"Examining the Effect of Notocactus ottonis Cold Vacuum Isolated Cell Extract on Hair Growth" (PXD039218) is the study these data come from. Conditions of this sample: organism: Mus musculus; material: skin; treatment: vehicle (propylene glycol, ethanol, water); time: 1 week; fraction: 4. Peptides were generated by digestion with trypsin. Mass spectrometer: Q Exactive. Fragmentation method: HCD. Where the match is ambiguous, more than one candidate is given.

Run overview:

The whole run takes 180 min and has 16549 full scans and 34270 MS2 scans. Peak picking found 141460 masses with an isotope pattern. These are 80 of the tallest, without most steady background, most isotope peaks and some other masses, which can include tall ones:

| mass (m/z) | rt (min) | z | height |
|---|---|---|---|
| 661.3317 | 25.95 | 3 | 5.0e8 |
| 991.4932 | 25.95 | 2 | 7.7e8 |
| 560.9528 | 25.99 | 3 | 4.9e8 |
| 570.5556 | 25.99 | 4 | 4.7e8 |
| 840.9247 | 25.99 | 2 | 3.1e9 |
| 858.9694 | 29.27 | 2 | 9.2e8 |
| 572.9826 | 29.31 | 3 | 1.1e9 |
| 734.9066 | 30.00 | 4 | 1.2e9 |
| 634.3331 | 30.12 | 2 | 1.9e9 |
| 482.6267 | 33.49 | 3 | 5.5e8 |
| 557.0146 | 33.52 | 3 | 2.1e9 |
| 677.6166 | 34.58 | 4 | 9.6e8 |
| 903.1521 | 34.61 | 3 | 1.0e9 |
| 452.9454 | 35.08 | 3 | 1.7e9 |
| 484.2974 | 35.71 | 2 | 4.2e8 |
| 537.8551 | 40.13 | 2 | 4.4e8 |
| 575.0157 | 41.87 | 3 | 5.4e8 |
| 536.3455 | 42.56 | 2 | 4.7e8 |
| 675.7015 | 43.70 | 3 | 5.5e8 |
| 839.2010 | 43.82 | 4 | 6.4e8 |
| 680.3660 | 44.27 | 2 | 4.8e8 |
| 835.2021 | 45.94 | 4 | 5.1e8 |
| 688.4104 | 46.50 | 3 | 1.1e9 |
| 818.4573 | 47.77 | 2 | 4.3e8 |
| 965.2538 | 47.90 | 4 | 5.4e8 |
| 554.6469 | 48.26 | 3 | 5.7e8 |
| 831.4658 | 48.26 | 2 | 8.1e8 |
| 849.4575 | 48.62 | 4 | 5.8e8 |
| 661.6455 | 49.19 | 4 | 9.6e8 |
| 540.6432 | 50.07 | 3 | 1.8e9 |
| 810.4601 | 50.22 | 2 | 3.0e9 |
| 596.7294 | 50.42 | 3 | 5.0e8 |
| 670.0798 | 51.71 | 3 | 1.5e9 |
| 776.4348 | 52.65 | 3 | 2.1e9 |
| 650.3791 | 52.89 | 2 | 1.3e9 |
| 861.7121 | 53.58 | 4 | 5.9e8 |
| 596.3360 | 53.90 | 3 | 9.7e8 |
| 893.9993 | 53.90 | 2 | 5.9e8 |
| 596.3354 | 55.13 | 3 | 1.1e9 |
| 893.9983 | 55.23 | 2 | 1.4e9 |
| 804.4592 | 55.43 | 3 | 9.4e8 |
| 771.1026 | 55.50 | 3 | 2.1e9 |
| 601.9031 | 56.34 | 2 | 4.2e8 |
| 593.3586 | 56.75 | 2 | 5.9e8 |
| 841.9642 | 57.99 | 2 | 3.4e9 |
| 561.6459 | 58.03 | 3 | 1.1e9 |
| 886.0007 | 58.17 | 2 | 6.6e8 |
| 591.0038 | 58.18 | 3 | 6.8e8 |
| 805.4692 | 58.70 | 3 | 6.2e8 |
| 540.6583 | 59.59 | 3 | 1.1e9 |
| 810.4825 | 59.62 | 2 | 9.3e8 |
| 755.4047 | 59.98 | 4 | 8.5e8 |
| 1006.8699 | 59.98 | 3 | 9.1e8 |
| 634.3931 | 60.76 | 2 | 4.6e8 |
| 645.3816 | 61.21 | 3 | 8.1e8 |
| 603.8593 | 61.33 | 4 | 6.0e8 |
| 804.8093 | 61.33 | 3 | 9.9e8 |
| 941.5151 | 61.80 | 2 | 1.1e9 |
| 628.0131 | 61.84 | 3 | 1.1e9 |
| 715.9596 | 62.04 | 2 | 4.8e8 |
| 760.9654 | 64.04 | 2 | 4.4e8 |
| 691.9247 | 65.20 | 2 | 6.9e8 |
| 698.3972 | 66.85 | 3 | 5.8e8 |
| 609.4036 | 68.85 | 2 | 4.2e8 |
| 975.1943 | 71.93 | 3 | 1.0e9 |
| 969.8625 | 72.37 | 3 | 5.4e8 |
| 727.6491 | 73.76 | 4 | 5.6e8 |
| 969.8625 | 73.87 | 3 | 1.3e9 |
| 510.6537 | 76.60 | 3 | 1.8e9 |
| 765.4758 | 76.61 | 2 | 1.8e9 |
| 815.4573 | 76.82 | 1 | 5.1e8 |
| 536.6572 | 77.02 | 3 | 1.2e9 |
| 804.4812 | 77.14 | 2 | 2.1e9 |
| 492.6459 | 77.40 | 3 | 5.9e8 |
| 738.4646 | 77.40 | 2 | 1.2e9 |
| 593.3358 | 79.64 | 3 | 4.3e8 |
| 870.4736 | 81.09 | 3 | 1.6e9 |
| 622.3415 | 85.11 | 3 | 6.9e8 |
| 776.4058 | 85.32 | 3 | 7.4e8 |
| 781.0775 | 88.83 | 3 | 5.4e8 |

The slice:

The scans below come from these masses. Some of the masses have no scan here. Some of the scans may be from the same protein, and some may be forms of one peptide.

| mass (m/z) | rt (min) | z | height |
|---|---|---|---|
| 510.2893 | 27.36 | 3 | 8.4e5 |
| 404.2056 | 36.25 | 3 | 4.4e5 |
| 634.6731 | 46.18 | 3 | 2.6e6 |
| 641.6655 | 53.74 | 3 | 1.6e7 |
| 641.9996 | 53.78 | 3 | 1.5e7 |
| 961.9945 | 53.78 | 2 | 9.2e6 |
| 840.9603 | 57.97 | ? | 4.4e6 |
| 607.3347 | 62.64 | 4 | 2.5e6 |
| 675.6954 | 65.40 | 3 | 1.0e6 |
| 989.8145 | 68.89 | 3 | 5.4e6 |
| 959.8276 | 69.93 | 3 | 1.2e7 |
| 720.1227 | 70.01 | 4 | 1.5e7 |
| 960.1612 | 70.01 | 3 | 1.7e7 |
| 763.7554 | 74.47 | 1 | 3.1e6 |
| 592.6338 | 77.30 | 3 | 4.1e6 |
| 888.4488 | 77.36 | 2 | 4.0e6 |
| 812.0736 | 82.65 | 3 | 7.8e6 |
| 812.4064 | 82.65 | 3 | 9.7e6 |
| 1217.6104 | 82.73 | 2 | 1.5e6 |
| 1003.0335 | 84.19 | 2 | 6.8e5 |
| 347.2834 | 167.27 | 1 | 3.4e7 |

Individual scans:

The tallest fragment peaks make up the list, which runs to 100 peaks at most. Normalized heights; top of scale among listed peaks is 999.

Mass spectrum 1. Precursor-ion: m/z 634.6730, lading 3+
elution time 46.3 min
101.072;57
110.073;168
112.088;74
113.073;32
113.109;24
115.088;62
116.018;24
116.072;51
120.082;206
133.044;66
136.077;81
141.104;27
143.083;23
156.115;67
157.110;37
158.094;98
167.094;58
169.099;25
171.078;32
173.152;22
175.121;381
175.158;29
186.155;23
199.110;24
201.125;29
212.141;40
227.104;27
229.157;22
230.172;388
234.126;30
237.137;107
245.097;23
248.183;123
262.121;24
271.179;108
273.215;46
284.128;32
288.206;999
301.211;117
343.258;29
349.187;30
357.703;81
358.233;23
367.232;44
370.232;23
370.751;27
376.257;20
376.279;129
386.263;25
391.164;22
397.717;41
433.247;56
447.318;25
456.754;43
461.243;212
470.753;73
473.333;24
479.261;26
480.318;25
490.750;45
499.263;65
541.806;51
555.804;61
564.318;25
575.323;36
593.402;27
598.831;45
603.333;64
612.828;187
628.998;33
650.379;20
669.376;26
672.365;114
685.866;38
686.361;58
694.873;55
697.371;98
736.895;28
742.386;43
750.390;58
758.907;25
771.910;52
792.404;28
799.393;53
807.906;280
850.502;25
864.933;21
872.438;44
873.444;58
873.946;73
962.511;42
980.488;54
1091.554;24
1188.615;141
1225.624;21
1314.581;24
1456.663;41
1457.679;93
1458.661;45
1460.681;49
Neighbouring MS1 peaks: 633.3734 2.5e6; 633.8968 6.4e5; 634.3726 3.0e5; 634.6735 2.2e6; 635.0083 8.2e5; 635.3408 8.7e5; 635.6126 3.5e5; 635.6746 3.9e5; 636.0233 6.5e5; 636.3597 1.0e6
Match: (tmt)-AC(cam)PRPEGLNFQDLR, high, 99%
Protein: Replication protein A 32 kDa subunit (Rpa2, Q62193, Mus musculus)
Fragment matches: imm. Q 101.072, imm. R-NH3 112.088, imm. F 120.082, imm. C(cam) 133.044, y(1)-H2O 157.110, y(1)-NH3 158.094, y(1) 175.121, internal-PE-CO 199.110, internal-PE 227.104, whole tag 230.172, internal-NF-CO 234.126, internal-NF 262.121, y(2)-NH3 271.179, a(1) 273.215, internal-PEG 284.128, y(2) 288.206, b(1) 301.211, b(4)-NH3^2 349.187, b(4)^2 357.703, internal-FQD 391.164, b(5)-NH3^2 397.717, a(2) 433.247, b(2) 461.243, b(6)^2 470.753, b(7)-NH3^2 490.750, b(7)^2 499.263, b(8)^2 555.804, b(9)^2 612.828, prec-NH3^3 628.998, b(10)^2 686.361, b(4)-NH3 697.371, b(11)^2 750.390, y(6) 792.404, b(12)-NH3^2 799.393, b(12)^2 807.906, y(8) 962.511, b(7)-NH3 980.488, y(9) 1091.554, y(10) 1188.615

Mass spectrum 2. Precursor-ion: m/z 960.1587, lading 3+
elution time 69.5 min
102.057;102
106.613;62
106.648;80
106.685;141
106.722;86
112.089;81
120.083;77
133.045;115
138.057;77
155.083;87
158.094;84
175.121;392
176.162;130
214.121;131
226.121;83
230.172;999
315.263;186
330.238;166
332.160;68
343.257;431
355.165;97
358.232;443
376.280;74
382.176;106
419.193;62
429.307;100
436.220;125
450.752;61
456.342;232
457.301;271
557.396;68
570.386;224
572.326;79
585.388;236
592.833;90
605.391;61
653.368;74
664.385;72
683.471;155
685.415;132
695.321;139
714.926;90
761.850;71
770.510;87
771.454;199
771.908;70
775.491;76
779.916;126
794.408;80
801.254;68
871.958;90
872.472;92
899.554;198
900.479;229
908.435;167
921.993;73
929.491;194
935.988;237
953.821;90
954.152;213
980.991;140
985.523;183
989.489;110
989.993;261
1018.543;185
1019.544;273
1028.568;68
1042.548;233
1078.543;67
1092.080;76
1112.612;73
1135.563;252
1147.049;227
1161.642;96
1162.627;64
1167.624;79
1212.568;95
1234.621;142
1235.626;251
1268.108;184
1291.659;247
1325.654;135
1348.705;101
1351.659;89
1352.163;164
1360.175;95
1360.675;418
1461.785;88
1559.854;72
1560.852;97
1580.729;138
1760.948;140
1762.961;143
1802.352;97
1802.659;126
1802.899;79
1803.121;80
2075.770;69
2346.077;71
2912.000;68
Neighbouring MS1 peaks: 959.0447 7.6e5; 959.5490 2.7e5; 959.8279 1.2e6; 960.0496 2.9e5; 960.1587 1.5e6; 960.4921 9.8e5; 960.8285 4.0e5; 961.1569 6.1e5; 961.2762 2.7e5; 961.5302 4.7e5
Match: (tmt)-LLEGEEQRLC(cam)EGVGAVNVC(cam)VSSSR with an M+1 precursor, high, 99%
Protein: Keratin, type II cuticular Hb1 (Krt81, Q9ERE2, Mus musculus) (or a close relative)
Fragment matches: imm. E 102.057, imm. R-NH3 112.089, imm. C(cam) 133.045, y(1)-NH3 158.094, y(1) 175.121, internal-GVG 214.121, whole tag 230.172, a(1) 315.263, y(3)-NH3 332.160, b(1) 343.257, y(4)-NH3 419.193, y(4) 436.220, b(2) 456.342, a(3) 557.396, b(3) 585.388, b(8)^2 592.833, y(6) 695.321, b(5) 771.454, b(13)^2 871.958, y(8) 908.435, b(15)^2 935.988, prec-H2O^3 953.821, prec-NH3^3 954.152, y(18)-NH3^2 980.991, b(16)^2 985.523, y(18)^2 989.489, y(18)^2 isotope 989.993, b(7) 1028.568, b(17)^2 1042.548, y(10) 1078.543, b(18)^2 1092.080, y(11) 1135.563, y(21)^2 1147.049, b(8)-NH3 1167.624, y(12) 1234.621, y(12) isotope 1235.626, y(23)^2 1268.108, y(13) 1291.659, y(15) 1580.729

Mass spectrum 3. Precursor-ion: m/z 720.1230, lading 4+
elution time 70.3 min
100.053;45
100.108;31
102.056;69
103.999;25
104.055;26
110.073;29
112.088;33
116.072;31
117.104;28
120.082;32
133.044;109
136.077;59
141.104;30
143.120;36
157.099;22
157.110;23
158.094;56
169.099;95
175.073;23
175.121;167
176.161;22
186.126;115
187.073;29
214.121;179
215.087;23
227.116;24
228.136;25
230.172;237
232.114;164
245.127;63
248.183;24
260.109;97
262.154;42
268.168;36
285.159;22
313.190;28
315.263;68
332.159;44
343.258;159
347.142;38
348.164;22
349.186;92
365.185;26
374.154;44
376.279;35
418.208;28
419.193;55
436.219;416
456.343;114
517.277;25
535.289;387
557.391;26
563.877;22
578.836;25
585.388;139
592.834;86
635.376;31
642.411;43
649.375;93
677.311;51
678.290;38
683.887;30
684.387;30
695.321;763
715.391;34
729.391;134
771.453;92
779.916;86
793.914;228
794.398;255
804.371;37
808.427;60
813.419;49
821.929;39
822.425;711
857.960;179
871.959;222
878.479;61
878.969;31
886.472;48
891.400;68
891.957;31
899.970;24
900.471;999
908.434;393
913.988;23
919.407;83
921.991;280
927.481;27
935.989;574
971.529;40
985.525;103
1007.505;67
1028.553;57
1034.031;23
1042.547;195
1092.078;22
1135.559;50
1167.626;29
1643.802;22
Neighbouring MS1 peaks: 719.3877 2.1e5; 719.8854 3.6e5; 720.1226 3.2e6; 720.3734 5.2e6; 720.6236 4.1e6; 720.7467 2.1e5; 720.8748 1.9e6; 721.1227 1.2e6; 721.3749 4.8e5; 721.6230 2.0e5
Match: (tmt)-LLEGEEQRLC(cam)EGVGAVNVC(cam)VSSSR, high, 99%
Protein: Keratin, type II cuticular Hb1 (Krt81, Q9ERE2, Mus musculus) (or a close relative)
Fragment matches: imm. E 102.056, imm. R-NH3 112.088, imm. C(cam) 133.044, internal-GV 157.099, y(1)-H2O 157.110, y(1)-NH3 158.094, internal-SS 175.073, y(1) 175.121, internal-VN-CO 186.126, internal-EG 187.073, internal-VN 214.121, internal-VGA 228.136, whole tag 230.172, internal-VC(cam)-CO 232.114, y(2)-NH3 245.127, internal-VC(cam) 260.109, y(2) 262.154, internal-AVN 285.159, internal-VNV 313.190, a(1) 315.263, y(3)-NH3 332.159, b(1) 343.258, internal-C(cam)VS 347.142, y(6)^2 348.164, y(3) 349.186, internal-NVC(cam) 374.154, y(4)-H2O 418.208, y(4)-NH3 419.193, y(4) 436.219, b(2) 456.343, y(5)-H2O 517.277, y(5) 535.289, a(3) 557.391, b(3) 585.388, b(8)^2 592.834, b(4) 642.411, b(9)^2 649.375, y(6)-H2O 677.311, y(6)-NH3 678.290, y(6) 695.321, b(10)^2 729.391, b(5) 771.453, b(11)^2 793.914, b(12)-H2O^2 813.419, b(12)^2 822.425, b(13)^2 871.959, y(8)-NH3 891.400, b(14)-NH3^2 891.957, b(14)^2 900.471, y(8) 908.434, b(15)-NH3^2 927.481, b(15)^2 935.989, b(16)^2 985.525, y(9) 1007.505, b(7) 1028.553, b(17)-NH3^2 1034.031, b(17)^2 1042.547, b(18)^2 1092.078, y(11) 1135.559, b(8)-NH3 1167.626

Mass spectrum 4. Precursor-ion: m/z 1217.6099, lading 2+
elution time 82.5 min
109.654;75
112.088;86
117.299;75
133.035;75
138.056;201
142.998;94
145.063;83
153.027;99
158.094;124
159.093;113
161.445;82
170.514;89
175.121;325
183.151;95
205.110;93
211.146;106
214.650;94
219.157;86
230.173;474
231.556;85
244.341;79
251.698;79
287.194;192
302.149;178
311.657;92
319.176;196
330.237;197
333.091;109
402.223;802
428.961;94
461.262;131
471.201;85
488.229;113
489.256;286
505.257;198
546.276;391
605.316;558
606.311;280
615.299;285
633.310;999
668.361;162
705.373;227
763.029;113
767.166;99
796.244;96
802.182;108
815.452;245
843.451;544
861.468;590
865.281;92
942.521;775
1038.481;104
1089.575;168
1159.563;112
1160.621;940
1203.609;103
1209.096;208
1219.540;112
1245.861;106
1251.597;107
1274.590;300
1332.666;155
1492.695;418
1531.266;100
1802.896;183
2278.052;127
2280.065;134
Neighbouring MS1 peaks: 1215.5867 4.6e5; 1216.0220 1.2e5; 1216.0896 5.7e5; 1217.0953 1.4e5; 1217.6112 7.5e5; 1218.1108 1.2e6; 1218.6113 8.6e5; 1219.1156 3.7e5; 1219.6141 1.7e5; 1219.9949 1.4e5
Match: (tmt)-GDSGSPLVC(cam)GDAVEGVVTWGSR, high, 99%
Protein: Complement factor D (Cfd, P03953, Mus musculus)
Fragment matches: imm. R-NH3 112.088, internal-SG 145.063, y(1)-NH3 158.094, imm. W 159.093, y(1) 175.121, internal-PL-CO 183.151, internal-PL 211.146, whole tag 230.173, b(1) 287.194, y(3)-NH3 302.149, y(3) 319.176, internal-C(cam)GD 333.091, b(2) 402.223, a(3) 461.262, y(4)-NH3 488.229, b(3) 489.256, y(4) 505.257, b(4) 546.276, a(5) 605.316, y(5) 606.311, b(5)-H2O 615.299, b(5) 633.310, y(6) 705.373, a(7) 815.452, b(7) 843.451, y(8) 861.468, b(8) 942.521, y(10) 1089.575, b(10) 1159.563, y(11) 1160.621, prec-NH3^2 1209.096, b(11) 1274.590, y(13) 1332.666, y(14) 1492.695

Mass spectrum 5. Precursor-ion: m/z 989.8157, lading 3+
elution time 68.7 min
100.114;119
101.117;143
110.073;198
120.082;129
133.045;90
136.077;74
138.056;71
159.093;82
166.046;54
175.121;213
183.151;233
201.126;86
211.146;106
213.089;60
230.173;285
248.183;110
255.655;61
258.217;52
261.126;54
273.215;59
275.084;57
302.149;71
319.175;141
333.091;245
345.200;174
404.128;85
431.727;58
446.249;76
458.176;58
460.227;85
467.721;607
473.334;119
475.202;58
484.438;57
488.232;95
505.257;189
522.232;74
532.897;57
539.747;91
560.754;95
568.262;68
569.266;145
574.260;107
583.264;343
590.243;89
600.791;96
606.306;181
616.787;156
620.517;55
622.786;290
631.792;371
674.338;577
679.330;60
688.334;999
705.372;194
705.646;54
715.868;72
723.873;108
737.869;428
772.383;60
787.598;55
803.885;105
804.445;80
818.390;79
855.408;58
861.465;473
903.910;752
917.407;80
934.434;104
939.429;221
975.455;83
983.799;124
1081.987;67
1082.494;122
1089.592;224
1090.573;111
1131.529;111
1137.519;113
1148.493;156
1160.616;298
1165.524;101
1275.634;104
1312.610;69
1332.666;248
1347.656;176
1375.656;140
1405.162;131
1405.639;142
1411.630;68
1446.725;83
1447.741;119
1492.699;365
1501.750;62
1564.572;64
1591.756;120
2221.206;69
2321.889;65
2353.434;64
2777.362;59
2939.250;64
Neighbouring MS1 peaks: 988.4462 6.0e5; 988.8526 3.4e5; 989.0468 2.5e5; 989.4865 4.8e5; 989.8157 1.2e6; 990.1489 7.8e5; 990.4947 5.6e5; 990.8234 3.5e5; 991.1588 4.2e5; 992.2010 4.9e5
Match: (tmt)-DTC(cam)RGDSGSPLVC(cam)GDAVEGVVTWGSR with an M+1 precursor, high, 99%
Protein: Complement factor D (Cfd, P03953, Mus musculus)
Fragment matches: imm. C(cam) 133.045, imm. W 159.093, y(1) 175.121, internal-PL-CO 183.151, internal-VT 201.126, internal-PL 211.146, whole tag 230.173, y(3)-NH3 302.149, y(3) 319.175, internal-C(cam)GD 333.091, b(1) 345.200, internal-C(cam)GDA 404.128, b(2) 446.249, b(6)^2 467.721, y(4)-NH3 488.232, y(4) 505.257, b(8)^2 539.747, b(9)-H2O^2 574.260, b(9)^2 583.264, y(5) 606.306, b(10)-H2O^2 622.786, b(10)^2 631.792, b(11)-H2O^2 679.330, b(11)^2 688.334, y(6) 705.372, b(12)^2 737.869, y(7) 804.445, y(8) 861.465, b(15)^2 903.910, b(6)-NH3 917.407, b(6) 934.434, b(16)^2 939.429, prec-NH3^3 983.799, b(19)^2 1081.987, b(19)^2 isotope 1082.494, b(20)^2 1131.529, a(9) 1137.519, b(9)-NH3 1148.493, y(11) 1160.616, b(9) 1165.524, y(12) 1275.634, y(13) 1332.666, a(11) 1347.656, b(11) 1375.656, y(14) 1492.699, y(15) 1591.756

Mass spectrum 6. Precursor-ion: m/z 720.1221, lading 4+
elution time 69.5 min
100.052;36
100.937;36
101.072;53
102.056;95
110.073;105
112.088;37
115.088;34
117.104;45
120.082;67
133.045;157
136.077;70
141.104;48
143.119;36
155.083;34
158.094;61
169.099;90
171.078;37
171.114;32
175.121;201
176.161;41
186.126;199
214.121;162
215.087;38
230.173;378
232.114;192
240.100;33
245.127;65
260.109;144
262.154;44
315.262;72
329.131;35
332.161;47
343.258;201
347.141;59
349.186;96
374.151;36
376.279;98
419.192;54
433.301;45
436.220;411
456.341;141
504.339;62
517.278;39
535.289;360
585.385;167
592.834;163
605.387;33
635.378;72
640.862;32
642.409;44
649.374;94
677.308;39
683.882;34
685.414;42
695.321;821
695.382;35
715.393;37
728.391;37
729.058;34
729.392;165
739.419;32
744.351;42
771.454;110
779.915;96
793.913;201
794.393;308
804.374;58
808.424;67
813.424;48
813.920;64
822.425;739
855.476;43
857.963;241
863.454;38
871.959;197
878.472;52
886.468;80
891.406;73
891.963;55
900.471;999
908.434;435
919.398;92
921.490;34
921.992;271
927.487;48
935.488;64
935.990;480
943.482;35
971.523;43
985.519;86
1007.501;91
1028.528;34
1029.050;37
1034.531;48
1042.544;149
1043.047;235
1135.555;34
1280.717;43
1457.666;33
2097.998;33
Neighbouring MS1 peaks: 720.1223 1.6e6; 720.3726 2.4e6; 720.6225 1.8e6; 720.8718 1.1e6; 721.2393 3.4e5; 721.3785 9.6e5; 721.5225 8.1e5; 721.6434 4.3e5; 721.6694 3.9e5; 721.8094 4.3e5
The same precursor as scan 3. The peaks in common include scan 3's y(2), y(3), y(4), y(5), y(6), y(8), y(9) and y(11).
Match: (tmt)-LLEGEEQRLC(cam)EGVGAVNVC(cam)VSSSR, high, 99%
Protein: Keratin, type II cuticular Hb1 (Krt81, Q9ERE2, Mus musculus) (or a close relative)
Fragment matches: imm. Q 101.072, imm. E 102.056, imm. R-NH3 112.088, imm. C(cam) 133.045, internal-AV-CO 143.119, y(1)-NH3 158.094, internal-AV 171.114, y(1) 175.121, internal-VN-CO 186.126, internal-VN 214.121, whole tag 230.173, internal-VC(cam)-CO 232.114, y(2)-NH3 245.127, internal-VC(cam) 260.109, y(2) 262.154, a(1) 315.262, internal-C(cam)VS-H2O 329.131, y(3)-NH3 332.161, b(1) 343.258, internal-C(cam)VS 347.141, y(3) 349.186, internal-NVC(cam) 374.151, y(4)-NH3 419.192, y(4) 436.220, b(2) 456.341, y(5)-H2O 517.278, y(5) 535.289, b(3) 585.385, b(8)^2 592.834, b(9)-NH3^2 640.862, b(4) 642.409, b(9)^2 649.374, y(6)-H2O 677.308, y(6) 695.321, b(10)^2 729.392, b(5) 771.454, b(11)^2 793.913, y(7) 794.393, b(12)-H2O^2 813.424, b(12)-NH3^2 813.920, b(12)^2 822.425, b(13)-NH3^2 863.454, b(13)^2 871.959, y(8)-NH3 891.406, b(14)-NH3^2 891.963, b(14)^2 900.471, y(8) 908.434, b(15)^2 935.990, b(16)^2 985.519, y(9) 1007.501, b(17)^2 1042.544, b(17)^2 isotope 1043.047, y(11) 1135.555, b(9)-NH3 1280.717

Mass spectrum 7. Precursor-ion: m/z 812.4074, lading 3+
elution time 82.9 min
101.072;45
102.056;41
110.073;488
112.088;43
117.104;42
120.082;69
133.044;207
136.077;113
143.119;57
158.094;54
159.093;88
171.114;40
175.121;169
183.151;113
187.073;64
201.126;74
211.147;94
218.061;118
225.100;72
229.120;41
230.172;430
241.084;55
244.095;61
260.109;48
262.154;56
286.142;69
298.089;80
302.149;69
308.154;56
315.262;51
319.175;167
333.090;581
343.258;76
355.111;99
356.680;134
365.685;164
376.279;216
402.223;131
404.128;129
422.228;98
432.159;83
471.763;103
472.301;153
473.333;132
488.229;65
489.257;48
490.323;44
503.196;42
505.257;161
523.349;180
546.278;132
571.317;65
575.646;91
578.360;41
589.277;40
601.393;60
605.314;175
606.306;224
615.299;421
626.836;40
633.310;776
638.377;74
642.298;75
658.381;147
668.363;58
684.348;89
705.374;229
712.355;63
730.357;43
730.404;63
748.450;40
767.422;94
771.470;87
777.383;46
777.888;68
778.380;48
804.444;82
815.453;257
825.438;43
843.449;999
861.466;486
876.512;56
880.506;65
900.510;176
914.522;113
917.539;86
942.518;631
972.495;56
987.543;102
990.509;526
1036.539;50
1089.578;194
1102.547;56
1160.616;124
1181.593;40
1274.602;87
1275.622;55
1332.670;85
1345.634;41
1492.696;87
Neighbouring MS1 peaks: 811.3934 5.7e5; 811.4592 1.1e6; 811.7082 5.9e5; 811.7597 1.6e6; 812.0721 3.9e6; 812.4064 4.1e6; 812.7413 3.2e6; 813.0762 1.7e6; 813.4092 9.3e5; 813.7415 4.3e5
Match: (tmt)-GDSGSPLVC(cam)GDAVEGVVTWGSR with an M+1 precursor, high, 99%
Protein: Complement factor D (Cfd, P03953, Mus musculus)
Fragment matches: imm. E 102.056, imm. R-NH3 112.088, imm. C(cam) 133.044, internal-AV-CO 143.119, y(1)-NH3 158.094, imm. W 159.093, internal-AV 171.114, y(1) 175.121, internal-PL-CO 183.151, internal-DA 187.073, internal-VT 201.126, internal-PL 211.147, internal-C(cam)G 218.061, internal-VE 229.120, whole tag 230.172, internal-GDA 244.095, internal-VC(cam) 260.109, y(2) 262.154, internal-DAV 286.142, y(3)-NH3 302.149, y(3) 319.175, internal-C(cam)GD 333.090, b(2) 402.223, internal-C(cam)GDA 404.128, y(8)-H2O^2 422.228, internal-VC(cam)GD 432.159, y(4)-NH3 488.229, b(3) 489.257, y(4) 505.257, b(4) 546.278, y(5)-NH3 589.277, a(5) 605.314, y(5) 606.306, b(5)-H2O 615.299, b(5) 633.310, internal-PLVC(cam)GD 642.298, y(6) 705.374, b(6)-H2O 712.355, b(6) 730.357, y(7) 804.444, a(7) 815.453, b(7)-H2O 825.438, b(7) 843.449, y(8) 861.466, a(8) 914.522, b(8) 942.518, y(9)-H2O 972.495, y(9) 990.509, y(10) 1089.578, b(9) 1102.547, y(11) 1160.616, b(11) 1274.602, y(13) 1332.670, b(12) 1345.634, y(14) 1492.696

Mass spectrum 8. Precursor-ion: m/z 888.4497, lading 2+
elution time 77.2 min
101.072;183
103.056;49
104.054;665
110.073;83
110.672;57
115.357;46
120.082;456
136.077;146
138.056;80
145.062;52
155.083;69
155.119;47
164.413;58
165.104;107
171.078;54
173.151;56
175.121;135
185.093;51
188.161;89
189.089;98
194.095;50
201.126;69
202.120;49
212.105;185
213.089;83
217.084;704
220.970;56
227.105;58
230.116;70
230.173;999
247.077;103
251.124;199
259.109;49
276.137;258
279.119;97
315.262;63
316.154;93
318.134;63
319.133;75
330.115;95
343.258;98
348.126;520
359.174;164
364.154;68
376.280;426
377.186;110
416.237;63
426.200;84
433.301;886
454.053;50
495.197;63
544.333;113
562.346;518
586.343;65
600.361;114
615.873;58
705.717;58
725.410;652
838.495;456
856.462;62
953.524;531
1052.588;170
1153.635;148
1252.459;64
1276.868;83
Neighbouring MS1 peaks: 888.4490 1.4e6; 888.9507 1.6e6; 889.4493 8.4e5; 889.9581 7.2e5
Match: TDMFQTVDLYEGK(tmt), high, 99%
Protein: Transgelin (Tagln, P37804, Mus musculus)
Fragment matches: imm. Q 101.072, imm. M 104.054, imm. F 120.082, imm. Y 136.077, a(2) 189.089, internal-TV 201.126, internal-QT-CO 202.120, internal-QT-H2O 212.105, b(2) 217.084, internal-QT 230.116, whole tag 230.173, internal-DM 247.077, internal-MF-CO 251.124, internal-FQ 276.137, internal-MF 279.119, internal-TVD 316.154, b(3)-H2O 330.115, b(3) 348.126, internal-FQT-H2O 359.174, y(1) 376.280, internal-FQT 377.186, y(2) 433.301, b(4) 495.197, y(3)-H2O 544.333, y(3) 562.346, y(4) 725.410, y(5) 838.495, y(6) 953.524, y(7) 1052.588, y(8) 1153.635

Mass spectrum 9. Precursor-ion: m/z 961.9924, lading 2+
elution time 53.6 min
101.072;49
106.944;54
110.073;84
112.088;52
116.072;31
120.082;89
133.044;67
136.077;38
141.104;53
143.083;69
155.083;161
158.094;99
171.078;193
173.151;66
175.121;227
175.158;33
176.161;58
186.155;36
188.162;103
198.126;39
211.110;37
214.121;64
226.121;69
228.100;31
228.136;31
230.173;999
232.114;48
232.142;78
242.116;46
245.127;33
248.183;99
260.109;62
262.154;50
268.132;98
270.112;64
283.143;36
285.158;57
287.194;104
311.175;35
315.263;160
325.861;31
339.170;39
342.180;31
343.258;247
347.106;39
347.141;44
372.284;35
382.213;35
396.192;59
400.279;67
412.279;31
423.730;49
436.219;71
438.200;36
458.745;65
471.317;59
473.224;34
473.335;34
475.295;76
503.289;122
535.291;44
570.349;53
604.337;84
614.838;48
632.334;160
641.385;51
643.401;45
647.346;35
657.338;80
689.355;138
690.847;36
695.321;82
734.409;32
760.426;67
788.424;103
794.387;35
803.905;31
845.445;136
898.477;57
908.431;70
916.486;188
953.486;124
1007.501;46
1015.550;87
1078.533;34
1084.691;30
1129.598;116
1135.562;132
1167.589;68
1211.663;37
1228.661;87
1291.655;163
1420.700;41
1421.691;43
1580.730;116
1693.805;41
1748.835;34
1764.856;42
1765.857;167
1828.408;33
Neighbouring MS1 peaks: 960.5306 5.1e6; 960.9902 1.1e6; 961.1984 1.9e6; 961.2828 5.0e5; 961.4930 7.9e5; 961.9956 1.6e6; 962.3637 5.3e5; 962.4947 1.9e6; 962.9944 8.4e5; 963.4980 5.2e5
Relative to scan 6, the neutral mass is about 954.49 Da lighter. Recurring here: that scan's y(2), y(4), y(5), y(6), y(7), y(8), y(9) and y(11).
Match: (tmt)-LC(cam)EGVGAVNVC(cam)VSSSR, high, 99%
Protein: Keratin, type II cuticular Hb1 (Krt81, Q9ERE2, Mus musculus) (or a close relative)
Fragment matches: imm. R-NH3 112.088, imm. C(cam) 133.044, y(1)-NH3 158.094, y(1) 175.121, internal-GVG 214.121, internal-VGA 228.136, whole tag 230.173, y(2)-NH3 245.127, y(2) 262.154, internal-AVN 285.158, a(1) 315.263, internal-GAVN 342.180, b(1) 343.258, internal-C(cam)EG 347.106, internal-C(cam)VS 347.141, y(4) 436.219, internal-VNVC(cam) 473.224, a(2) 475.295, b(2) 503.289, y(5) 535.291, a(3) 604.337, b(3) 632.334, b(4) 689.355, y(6) 695.321, a(5) 760.426, b(5) 788.424, y(7) 794.387, b(6) 845.445, b(7)-H2O 898.477, y(8) 908.431, b(7) 916.486, prec-NH3^2 953.486, y(9) 1007.501, b(8) 1015.550, y(10) 1078.533, b(9) 1129.598, y(11) 1135.562, b(10) 1228.661, y(13) 1291.655, y(14) 1420.700, y(15) 1580.730

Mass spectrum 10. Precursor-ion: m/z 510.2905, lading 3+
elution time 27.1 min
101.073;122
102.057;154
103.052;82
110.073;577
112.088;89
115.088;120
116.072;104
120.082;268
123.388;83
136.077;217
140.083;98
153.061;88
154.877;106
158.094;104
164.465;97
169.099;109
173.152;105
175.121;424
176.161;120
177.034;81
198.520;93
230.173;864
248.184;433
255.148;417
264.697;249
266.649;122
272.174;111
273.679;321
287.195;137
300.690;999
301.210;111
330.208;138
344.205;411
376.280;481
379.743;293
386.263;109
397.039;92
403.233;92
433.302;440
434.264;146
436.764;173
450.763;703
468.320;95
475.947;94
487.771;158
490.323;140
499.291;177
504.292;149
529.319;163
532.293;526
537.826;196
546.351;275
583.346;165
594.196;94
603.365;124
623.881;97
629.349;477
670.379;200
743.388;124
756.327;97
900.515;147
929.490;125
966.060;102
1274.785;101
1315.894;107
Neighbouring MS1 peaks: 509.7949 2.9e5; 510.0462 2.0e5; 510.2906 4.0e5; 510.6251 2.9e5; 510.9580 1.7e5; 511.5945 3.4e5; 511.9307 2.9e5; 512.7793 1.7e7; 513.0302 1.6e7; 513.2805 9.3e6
Match: (tmt)-RVDSVNPPYPR, high, 99%
Protein: Vitronectin (Vtn, P29788, Mus musculus)
Fragment matches: imm. R-NH3 112.088, imm. Y 136.077, y(1)-NH3 158.094, y(1) 175.121, whole tag 230.173, y(2)-NH3 255.148, y(4)^2 266.649, y(2) 272.174, b(3)^2 300.690, b(4)^2 344.205, b(6)^2 450.763, b(2)-NH3 468.320, b(7)^2 499.291, prec-H2O^3 504.292, y(4) 532.293, b(3)-NH3 583.346, y(5) 629.349, b(4)-NH3 670.379, y(6) 743.388, b(6) 900.515, y(8) 929.490

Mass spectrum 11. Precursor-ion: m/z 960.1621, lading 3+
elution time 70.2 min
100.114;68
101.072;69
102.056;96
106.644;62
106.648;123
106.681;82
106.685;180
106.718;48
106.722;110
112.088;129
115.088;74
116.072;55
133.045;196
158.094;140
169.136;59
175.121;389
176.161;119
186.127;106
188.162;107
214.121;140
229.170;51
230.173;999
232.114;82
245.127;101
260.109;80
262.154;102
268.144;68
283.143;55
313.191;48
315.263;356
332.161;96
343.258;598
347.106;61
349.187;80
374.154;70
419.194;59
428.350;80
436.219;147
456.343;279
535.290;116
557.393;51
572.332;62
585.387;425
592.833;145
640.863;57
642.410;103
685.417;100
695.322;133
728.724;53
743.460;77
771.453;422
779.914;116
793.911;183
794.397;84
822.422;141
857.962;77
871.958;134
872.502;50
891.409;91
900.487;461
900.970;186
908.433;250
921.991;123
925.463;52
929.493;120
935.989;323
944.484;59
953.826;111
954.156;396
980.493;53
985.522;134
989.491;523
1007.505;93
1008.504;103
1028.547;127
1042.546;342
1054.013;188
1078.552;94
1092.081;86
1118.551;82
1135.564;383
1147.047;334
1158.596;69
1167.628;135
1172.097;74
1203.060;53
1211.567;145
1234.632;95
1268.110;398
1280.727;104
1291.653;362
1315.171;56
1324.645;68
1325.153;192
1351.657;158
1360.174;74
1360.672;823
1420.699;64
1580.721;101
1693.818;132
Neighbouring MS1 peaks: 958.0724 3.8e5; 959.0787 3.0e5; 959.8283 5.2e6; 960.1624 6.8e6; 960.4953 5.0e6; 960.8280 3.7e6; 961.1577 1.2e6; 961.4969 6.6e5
Match: (tmt)-LLEGEEQRLC(cam)EGVGAVNVC(cam)VSSSR with an M+1 precursor, high, 99%
Protein: Keratin, type II cuticular Hb1 (Krt81, Q9ERE2, Mus musculus) (or a close relative)
Fragment matches: imm. Q 101.072, imm. E 102.056, imm. R-NH3 112.088, imm. C(cam) 133.045, y(1)-NH3 158.094, y(1) 175.121, internal-VN-CO 186.127, internal-VN 214.121, whole tag 230.173, internal-VC(cam)-CO 232.114, y(2)-NH3 245.127, internal-VC(cam) 260.109, y(2) 262.154, internal-VNV 313.191, a(1) 315.263, y(3)-NH3 332.161, b(1) 343.258, internal-C(cam)EG 347.106, y(3) 349.187, internal-NVC(cam) 374.154, y(4)-NH3 419.194, a(2) 428.350, y(4) 436.219, b(2) 456.343, y(5) 535.290, a(3) 557.393, b(3) 585.387, b(8)^2 592.833, b(9)-NH3^2 640.863, b(4) 642.410, y(6) 695.322, a(5) 743.460, b(5) 771.453, b(11)^2 793.911, y(7) 794.397, b(12)^2 822.422, b(13)^2 871.958, y(8)-NH3 891.409, y(8) 908.433, y(17)^2 925.463, b(15)^2 935.989, prec-H2O^3 953.826, prec-NH3^3 954.156, y(18)-H2O^2 980.493, b(16)^2 985.522, y(18)^2 989.491, y(9) 1007.505, y(9) isotope 1008.504, b(7) 1028.547, b(17)^2 1042.546, y(19)^2 1054.013, b(18)^2 1092.081, y(11) 1135.564, y(21)^2 1147.047, b(8)-NH3 1167.628, b(19)^2 1172.097, y(22)-NH3^2 1203.060, y(22)^2 1211.567, y(12) 1234.632, y(23)^2 1268.110, b(9)-NH3 1280.727, y(13) 1291.653, y(14) 1420.699, y(15) 1580.721, y(16) 1693.818

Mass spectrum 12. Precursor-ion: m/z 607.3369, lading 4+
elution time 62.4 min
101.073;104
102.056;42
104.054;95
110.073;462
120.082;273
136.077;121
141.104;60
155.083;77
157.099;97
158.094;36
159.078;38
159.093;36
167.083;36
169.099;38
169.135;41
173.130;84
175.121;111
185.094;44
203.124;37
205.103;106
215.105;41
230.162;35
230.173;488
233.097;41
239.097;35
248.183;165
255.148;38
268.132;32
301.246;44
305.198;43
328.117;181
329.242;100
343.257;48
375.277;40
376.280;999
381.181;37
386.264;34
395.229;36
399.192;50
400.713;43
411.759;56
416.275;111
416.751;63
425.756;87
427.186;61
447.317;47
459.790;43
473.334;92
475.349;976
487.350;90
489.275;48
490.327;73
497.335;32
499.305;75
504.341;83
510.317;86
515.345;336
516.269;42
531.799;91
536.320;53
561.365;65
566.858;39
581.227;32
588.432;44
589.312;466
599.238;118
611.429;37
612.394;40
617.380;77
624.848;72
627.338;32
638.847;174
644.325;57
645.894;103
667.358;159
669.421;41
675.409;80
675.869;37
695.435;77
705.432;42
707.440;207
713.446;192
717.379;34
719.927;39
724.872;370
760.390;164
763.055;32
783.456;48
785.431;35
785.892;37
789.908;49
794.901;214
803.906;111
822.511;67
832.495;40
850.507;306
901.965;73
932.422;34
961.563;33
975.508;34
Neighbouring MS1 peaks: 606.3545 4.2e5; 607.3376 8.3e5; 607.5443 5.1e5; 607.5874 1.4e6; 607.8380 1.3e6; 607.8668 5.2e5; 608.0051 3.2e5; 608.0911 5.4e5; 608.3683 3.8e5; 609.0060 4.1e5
Match: (tmt)-VSVPTHPDDVGDASLTMVK(tmt), high, 99%
Protein: Versican core protein (Vcan, Q62059, Mus musculus)
Fragment matches: imm. M 104.054, imm. H 110.073, internal-VG 157.099, internal-AS 159.078, internal-TM-CO 205.103, internal-DV 215.105, whole tag 230.173, internal-TM 233.097, a(1) 301.246, internal-PDD 328.117, b(1) 329.242, y(1) 376.280, b(2) 416.275, b(6)-H2O^2 416.751, b(6)^2 425.756, internal-PDDV 427.186, y(2) 475.349, a(3) 487.350, b(3)-H2O 497.335, b(3) 515.345, b(8)^2 531.799, b(9)^2 589.312, internal-PDDVGD 599.238, b(4) 612.394, b(10)^2 638.847, b(11)^2 667.358, b(5)-H2O 695.435, y(4) 707.440, b(5) 713.446, b(12)^2 724.872, b(13)^2 760.390, b(14)-H2O^2 794.901, b(14)^2 803.906, a(6) 822.511, b(6)-H2O 832.495, b(6) 850.507, b(16)-H2O^2 901.965, y(7)-NH3 961.563

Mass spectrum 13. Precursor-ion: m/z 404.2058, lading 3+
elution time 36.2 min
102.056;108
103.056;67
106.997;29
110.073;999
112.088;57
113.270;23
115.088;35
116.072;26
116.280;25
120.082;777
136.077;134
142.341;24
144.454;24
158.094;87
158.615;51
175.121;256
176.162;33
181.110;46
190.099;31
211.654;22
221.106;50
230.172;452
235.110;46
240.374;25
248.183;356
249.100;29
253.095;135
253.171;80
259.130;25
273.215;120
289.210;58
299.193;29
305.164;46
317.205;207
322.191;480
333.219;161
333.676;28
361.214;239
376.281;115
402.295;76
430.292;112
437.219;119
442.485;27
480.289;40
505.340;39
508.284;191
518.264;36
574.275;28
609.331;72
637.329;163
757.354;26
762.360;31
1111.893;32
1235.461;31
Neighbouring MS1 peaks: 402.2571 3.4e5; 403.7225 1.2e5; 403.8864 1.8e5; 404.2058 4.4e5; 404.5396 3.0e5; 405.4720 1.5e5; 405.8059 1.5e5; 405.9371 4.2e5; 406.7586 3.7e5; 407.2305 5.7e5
Match: (tmt)-MFEHDFR, high, 99%
Protein: Versican core protein (Vcan, Q62059, Mus musculus)
Fragment matches: imm. E 102.056, imm. H 110.073, imm. R-NH3 112.088, imm. F 120.082, y(1)-NH3 158.094, y(1) 175.121, whole tag 230.172, internal-HD 253.095, y(2)-NH3 305.164, y(2) 322.191, a(1) 333.219, b(1) 361.214, y(3) 437.219, a(2) 480.289, b(2) 508.284, y(4) 574.275, a(3) 609.331, b(3) 637.329

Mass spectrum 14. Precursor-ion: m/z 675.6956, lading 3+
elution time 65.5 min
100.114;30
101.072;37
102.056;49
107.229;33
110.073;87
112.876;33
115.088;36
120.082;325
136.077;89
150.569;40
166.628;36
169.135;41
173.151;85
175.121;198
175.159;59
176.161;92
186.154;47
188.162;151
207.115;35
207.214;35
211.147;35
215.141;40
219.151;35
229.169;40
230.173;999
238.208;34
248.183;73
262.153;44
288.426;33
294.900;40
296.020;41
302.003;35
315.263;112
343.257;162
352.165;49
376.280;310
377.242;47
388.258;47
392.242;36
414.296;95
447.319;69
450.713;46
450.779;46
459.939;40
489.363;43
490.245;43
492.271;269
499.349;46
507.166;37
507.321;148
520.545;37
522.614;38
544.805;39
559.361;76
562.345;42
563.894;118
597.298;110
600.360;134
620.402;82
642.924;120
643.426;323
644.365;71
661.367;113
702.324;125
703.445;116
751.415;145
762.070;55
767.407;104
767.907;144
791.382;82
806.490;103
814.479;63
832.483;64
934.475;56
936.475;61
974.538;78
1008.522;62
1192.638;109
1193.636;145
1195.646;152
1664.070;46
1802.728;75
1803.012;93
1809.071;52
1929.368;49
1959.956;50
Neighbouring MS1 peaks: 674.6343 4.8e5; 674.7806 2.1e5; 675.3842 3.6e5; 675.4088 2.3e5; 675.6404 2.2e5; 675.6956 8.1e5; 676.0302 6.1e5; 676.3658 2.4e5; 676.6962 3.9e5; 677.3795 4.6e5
Match: (tmt)-FDPDRFADEPVMK(tmt), high, 99%
Protein: Cytochrome P450 20A1 (Cyp20a1, Q8BKE6, Mus musculus)
Fragment matches: imm. E 102.056, imm. F 120.082, whole tag 230.173, y(1) 376.280, b(1) 377.242, internal-DRFA 490.245, b(2) 492.271, y(2) 507.321, b(8)^2 597.298, y(9)^2 661.367, internal-PDRFAD 702.324, y(4) 703.445, y(11)^2 767.407, y(11)^2 isotope 767.907, y(5)-H2O 814.479, y(5) 832.483

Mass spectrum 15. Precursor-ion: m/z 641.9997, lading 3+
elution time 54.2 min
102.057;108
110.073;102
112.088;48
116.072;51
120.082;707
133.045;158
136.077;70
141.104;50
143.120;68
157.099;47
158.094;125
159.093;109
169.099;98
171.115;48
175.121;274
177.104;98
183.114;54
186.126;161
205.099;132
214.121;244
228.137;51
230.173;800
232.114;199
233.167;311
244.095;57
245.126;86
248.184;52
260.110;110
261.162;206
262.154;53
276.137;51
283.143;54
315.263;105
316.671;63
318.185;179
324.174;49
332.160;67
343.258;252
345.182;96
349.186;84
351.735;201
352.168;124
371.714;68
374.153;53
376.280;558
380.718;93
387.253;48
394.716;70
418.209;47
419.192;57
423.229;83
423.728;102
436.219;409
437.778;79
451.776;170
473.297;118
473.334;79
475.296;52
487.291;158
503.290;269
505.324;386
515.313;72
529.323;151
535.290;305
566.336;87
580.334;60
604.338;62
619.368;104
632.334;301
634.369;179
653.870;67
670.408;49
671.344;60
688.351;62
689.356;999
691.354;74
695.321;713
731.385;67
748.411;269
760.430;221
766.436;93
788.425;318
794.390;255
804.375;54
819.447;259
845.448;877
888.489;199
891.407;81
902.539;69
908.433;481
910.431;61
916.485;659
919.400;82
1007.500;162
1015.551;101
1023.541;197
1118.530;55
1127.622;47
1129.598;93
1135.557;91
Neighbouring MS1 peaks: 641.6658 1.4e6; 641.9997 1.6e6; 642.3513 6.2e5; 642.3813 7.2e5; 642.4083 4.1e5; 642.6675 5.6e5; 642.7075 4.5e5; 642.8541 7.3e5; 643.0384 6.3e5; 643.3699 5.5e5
Match: (tmt)-LC(cam)EGVGAVNVC(cam)VSSSR with an M+1 precursor, high, 99%
Protein: Keratin, type II cuticular Hb1 (Krt81, Q9ERE2, Mus musculus) (or a close relative)
Fragment matches: imm. E 102.057, imm. R-NH3 112.088, imm. C(cam) 133.045, internal-AV-CO 143.120, internal-GV 157.099, y(1)-NH3 158.094, internal-AV 171.115, y(1) 175.121, internal-VN-CO 186.126, internal-VN 214.121, internal-VGA 228.137, whole tag 230.173, internal-VC(cam)-CO 232.114, y(2)-NH3 245.126, internal-VC(cam) 260.110, y(2) 262.154, a(1) 315.263, y(3)-NH3 332.160, b(1) 343.258, y(3) 349.186, internal-NVC(cam) 374.153, y(4)-H2O 418.209, y(4)-NH3 419.192, y(4) 436.219, a(2) 475.296, b(2) 503.290, y(5) 535.290, a(3) 604.338, b(3) 632.334, b(4)-H2O 671.344, b(4) 689.356, y(6) 695.321, a(5) 760.430, b(5) 788.425, y(7) 794.390, b(6) 845.448, a(7) 888.489, y(8)-NH3 891.407, y(8) 908.433, b(7) 916.485, y(9) 1007.500, b(8) 1015.551, y(11)-NH3 1118.530, b(9) 1129.598, y(11) 1135.557

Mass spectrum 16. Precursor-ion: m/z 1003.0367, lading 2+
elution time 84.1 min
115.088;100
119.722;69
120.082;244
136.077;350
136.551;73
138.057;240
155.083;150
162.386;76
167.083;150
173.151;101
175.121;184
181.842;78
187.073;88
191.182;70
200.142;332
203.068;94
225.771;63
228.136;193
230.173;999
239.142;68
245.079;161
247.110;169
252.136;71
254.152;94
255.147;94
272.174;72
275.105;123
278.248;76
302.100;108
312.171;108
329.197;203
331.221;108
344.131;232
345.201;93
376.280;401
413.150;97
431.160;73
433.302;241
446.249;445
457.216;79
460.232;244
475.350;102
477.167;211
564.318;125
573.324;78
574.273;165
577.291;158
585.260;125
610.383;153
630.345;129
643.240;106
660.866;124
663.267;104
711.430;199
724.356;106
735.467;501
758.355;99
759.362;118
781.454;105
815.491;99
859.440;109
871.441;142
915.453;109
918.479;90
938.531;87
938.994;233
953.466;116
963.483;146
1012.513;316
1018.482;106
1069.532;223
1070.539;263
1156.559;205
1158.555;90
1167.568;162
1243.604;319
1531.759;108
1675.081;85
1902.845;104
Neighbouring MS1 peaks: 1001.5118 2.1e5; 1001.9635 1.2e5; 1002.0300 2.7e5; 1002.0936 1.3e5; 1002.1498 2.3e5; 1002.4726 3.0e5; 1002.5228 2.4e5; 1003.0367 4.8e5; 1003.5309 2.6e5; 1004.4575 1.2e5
Relative to scan 8, this peptide measures about 229.17 Da heavier. Shared peaks include scan 8's y(1) and y(2). Shifted by that mass: scan 8's b(2) to 446.249, b(3) to 577.291, b(4) to 724.356.
Match: (tmt)-TDMFQTVDLYEGK(tmt), fairly high, 90%
Protein: Transgelin (Tagln, P37804, Mus musculus)
Fragment matches: imm. F 120.082, imm. Y 136.077, whole tag 230.173, b(1) 331.221, y(1) 376.280, y(2) 433.302, b(2) 446.249, b(3) 577.291, b(4) 724.356, b(6) 953.466, b(8) 1167.568

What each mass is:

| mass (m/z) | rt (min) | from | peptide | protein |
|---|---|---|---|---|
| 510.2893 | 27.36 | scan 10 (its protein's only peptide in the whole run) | (tmt)-RVDSVNPPYPR | Vtn (rests on one peptide) |
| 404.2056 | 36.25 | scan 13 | (tmt)-MFEHDFR | Vcan |
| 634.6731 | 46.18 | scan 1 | (tmt)-AC(cam)PRPEGLNFQDLR | Rpa2 |
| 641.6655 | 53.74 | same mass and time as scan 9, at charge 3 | (tmt)-LC(cam)EGVGAVNVC(cam)VSSSR | Krt81 (or a close relative) |
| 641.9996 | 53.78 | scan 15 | (tmt)-LC(cam)EGVGAVNVC(cam)VSSSR with an M+1 precursor | Krt81 (or a close relative) |
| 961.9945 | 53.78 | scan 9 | (tmt)-LC(cam)EGVGAVNVC(cam)VSSSR | Krt81 (or a close relative) |
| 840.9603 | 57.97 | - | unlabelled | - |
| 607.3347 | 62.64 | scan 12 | (tmt)-VSVPTHPDDVGDASLTMVK(tmt) | Vcan |
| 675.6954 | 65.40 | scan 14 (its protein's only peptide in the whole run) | (tmt)-FDPDRFADEPVMK(tmt) | Cyp20a1 (rests on one peptide) |
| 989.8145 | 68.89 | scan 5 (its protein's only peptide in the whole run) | (tmt)-DTC(cam)RGDSGSPLVC(cam)GDAVEGVVTWGSR with an M+1 precursor | Cfd (rests on one peptide) |
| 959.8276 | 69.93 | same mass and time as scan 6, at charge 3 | (tmt)-LLEGEEQRLC(cam)EGVGAVNVC(cam)VSSSR | Krt81 (or a close relative) |
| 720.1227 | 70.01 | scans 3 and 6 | (tmt)-LLEGEEQRLC(cam)EGVGAVNVC(cam)VSSSR | Krt81 (or a close relative) |
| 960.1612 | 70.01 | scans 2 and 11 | (tmt)-LLEGEEQRLC(cam)EGVGAVNVC(cam)VSSSR with an M+1 precursor | Krt81 (or a close relative) |
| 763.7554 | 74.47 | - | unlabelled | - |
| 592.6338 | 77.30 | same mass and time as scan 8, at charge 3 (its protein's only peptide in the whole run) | TDMFQTVDLYEGK(tmt) | Tagln (rests on one peptide) |
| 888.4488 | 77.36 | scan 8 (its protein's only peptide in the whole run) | TDMFQTVDLYEGK(tmt) | Tagln (rests on one peptide) |
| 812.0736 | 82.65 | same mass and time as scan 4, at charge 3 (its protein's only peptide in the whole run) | (tmt)-GDSGSPLVC(cam)GDAVEGVVTWGSR | Cfd (rests on one peptide) |
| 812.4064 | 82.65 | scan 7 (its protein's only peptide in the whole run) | (tmt)-GDSGSPLVC(cam)GDAVEGVVTWGSR with an M+1 precursor | Cfd (rests on one peptide) |
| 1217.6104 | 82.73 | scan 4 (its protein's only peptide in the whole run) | (tmt)-GDSGSPLVC(cam)GDAVEGVVTWGSR | Cfd (rests on one peptide) |
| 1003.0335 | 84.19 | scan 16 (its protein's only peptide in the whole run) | (tmt)-TDMFQTVDLYEGK(tmt) | Tagln (rests on one peptide) |
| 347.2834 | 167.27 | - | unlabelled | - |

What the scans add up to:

- Scans 2, 3, 6, 9, 11 and 15: 2 peptides of Keratin, type II cuticular Hb1 (Krt81, Q9ERE2, Mus musculus). These scans cover residues 409-432 of its 481 residues.
- Scans 4, 5 and 7: 2 peptides of Complement factor D (Cfd, P03953, Mus musculus). These scans cover residues 203-228 of its 259 residues.
- Scans 12 and 13: 2 peptides of Versican core protein (Vcan, Q62059, Mus musculus). These scans cover residues 101-119 and 3194-3200 of its 3357 residues.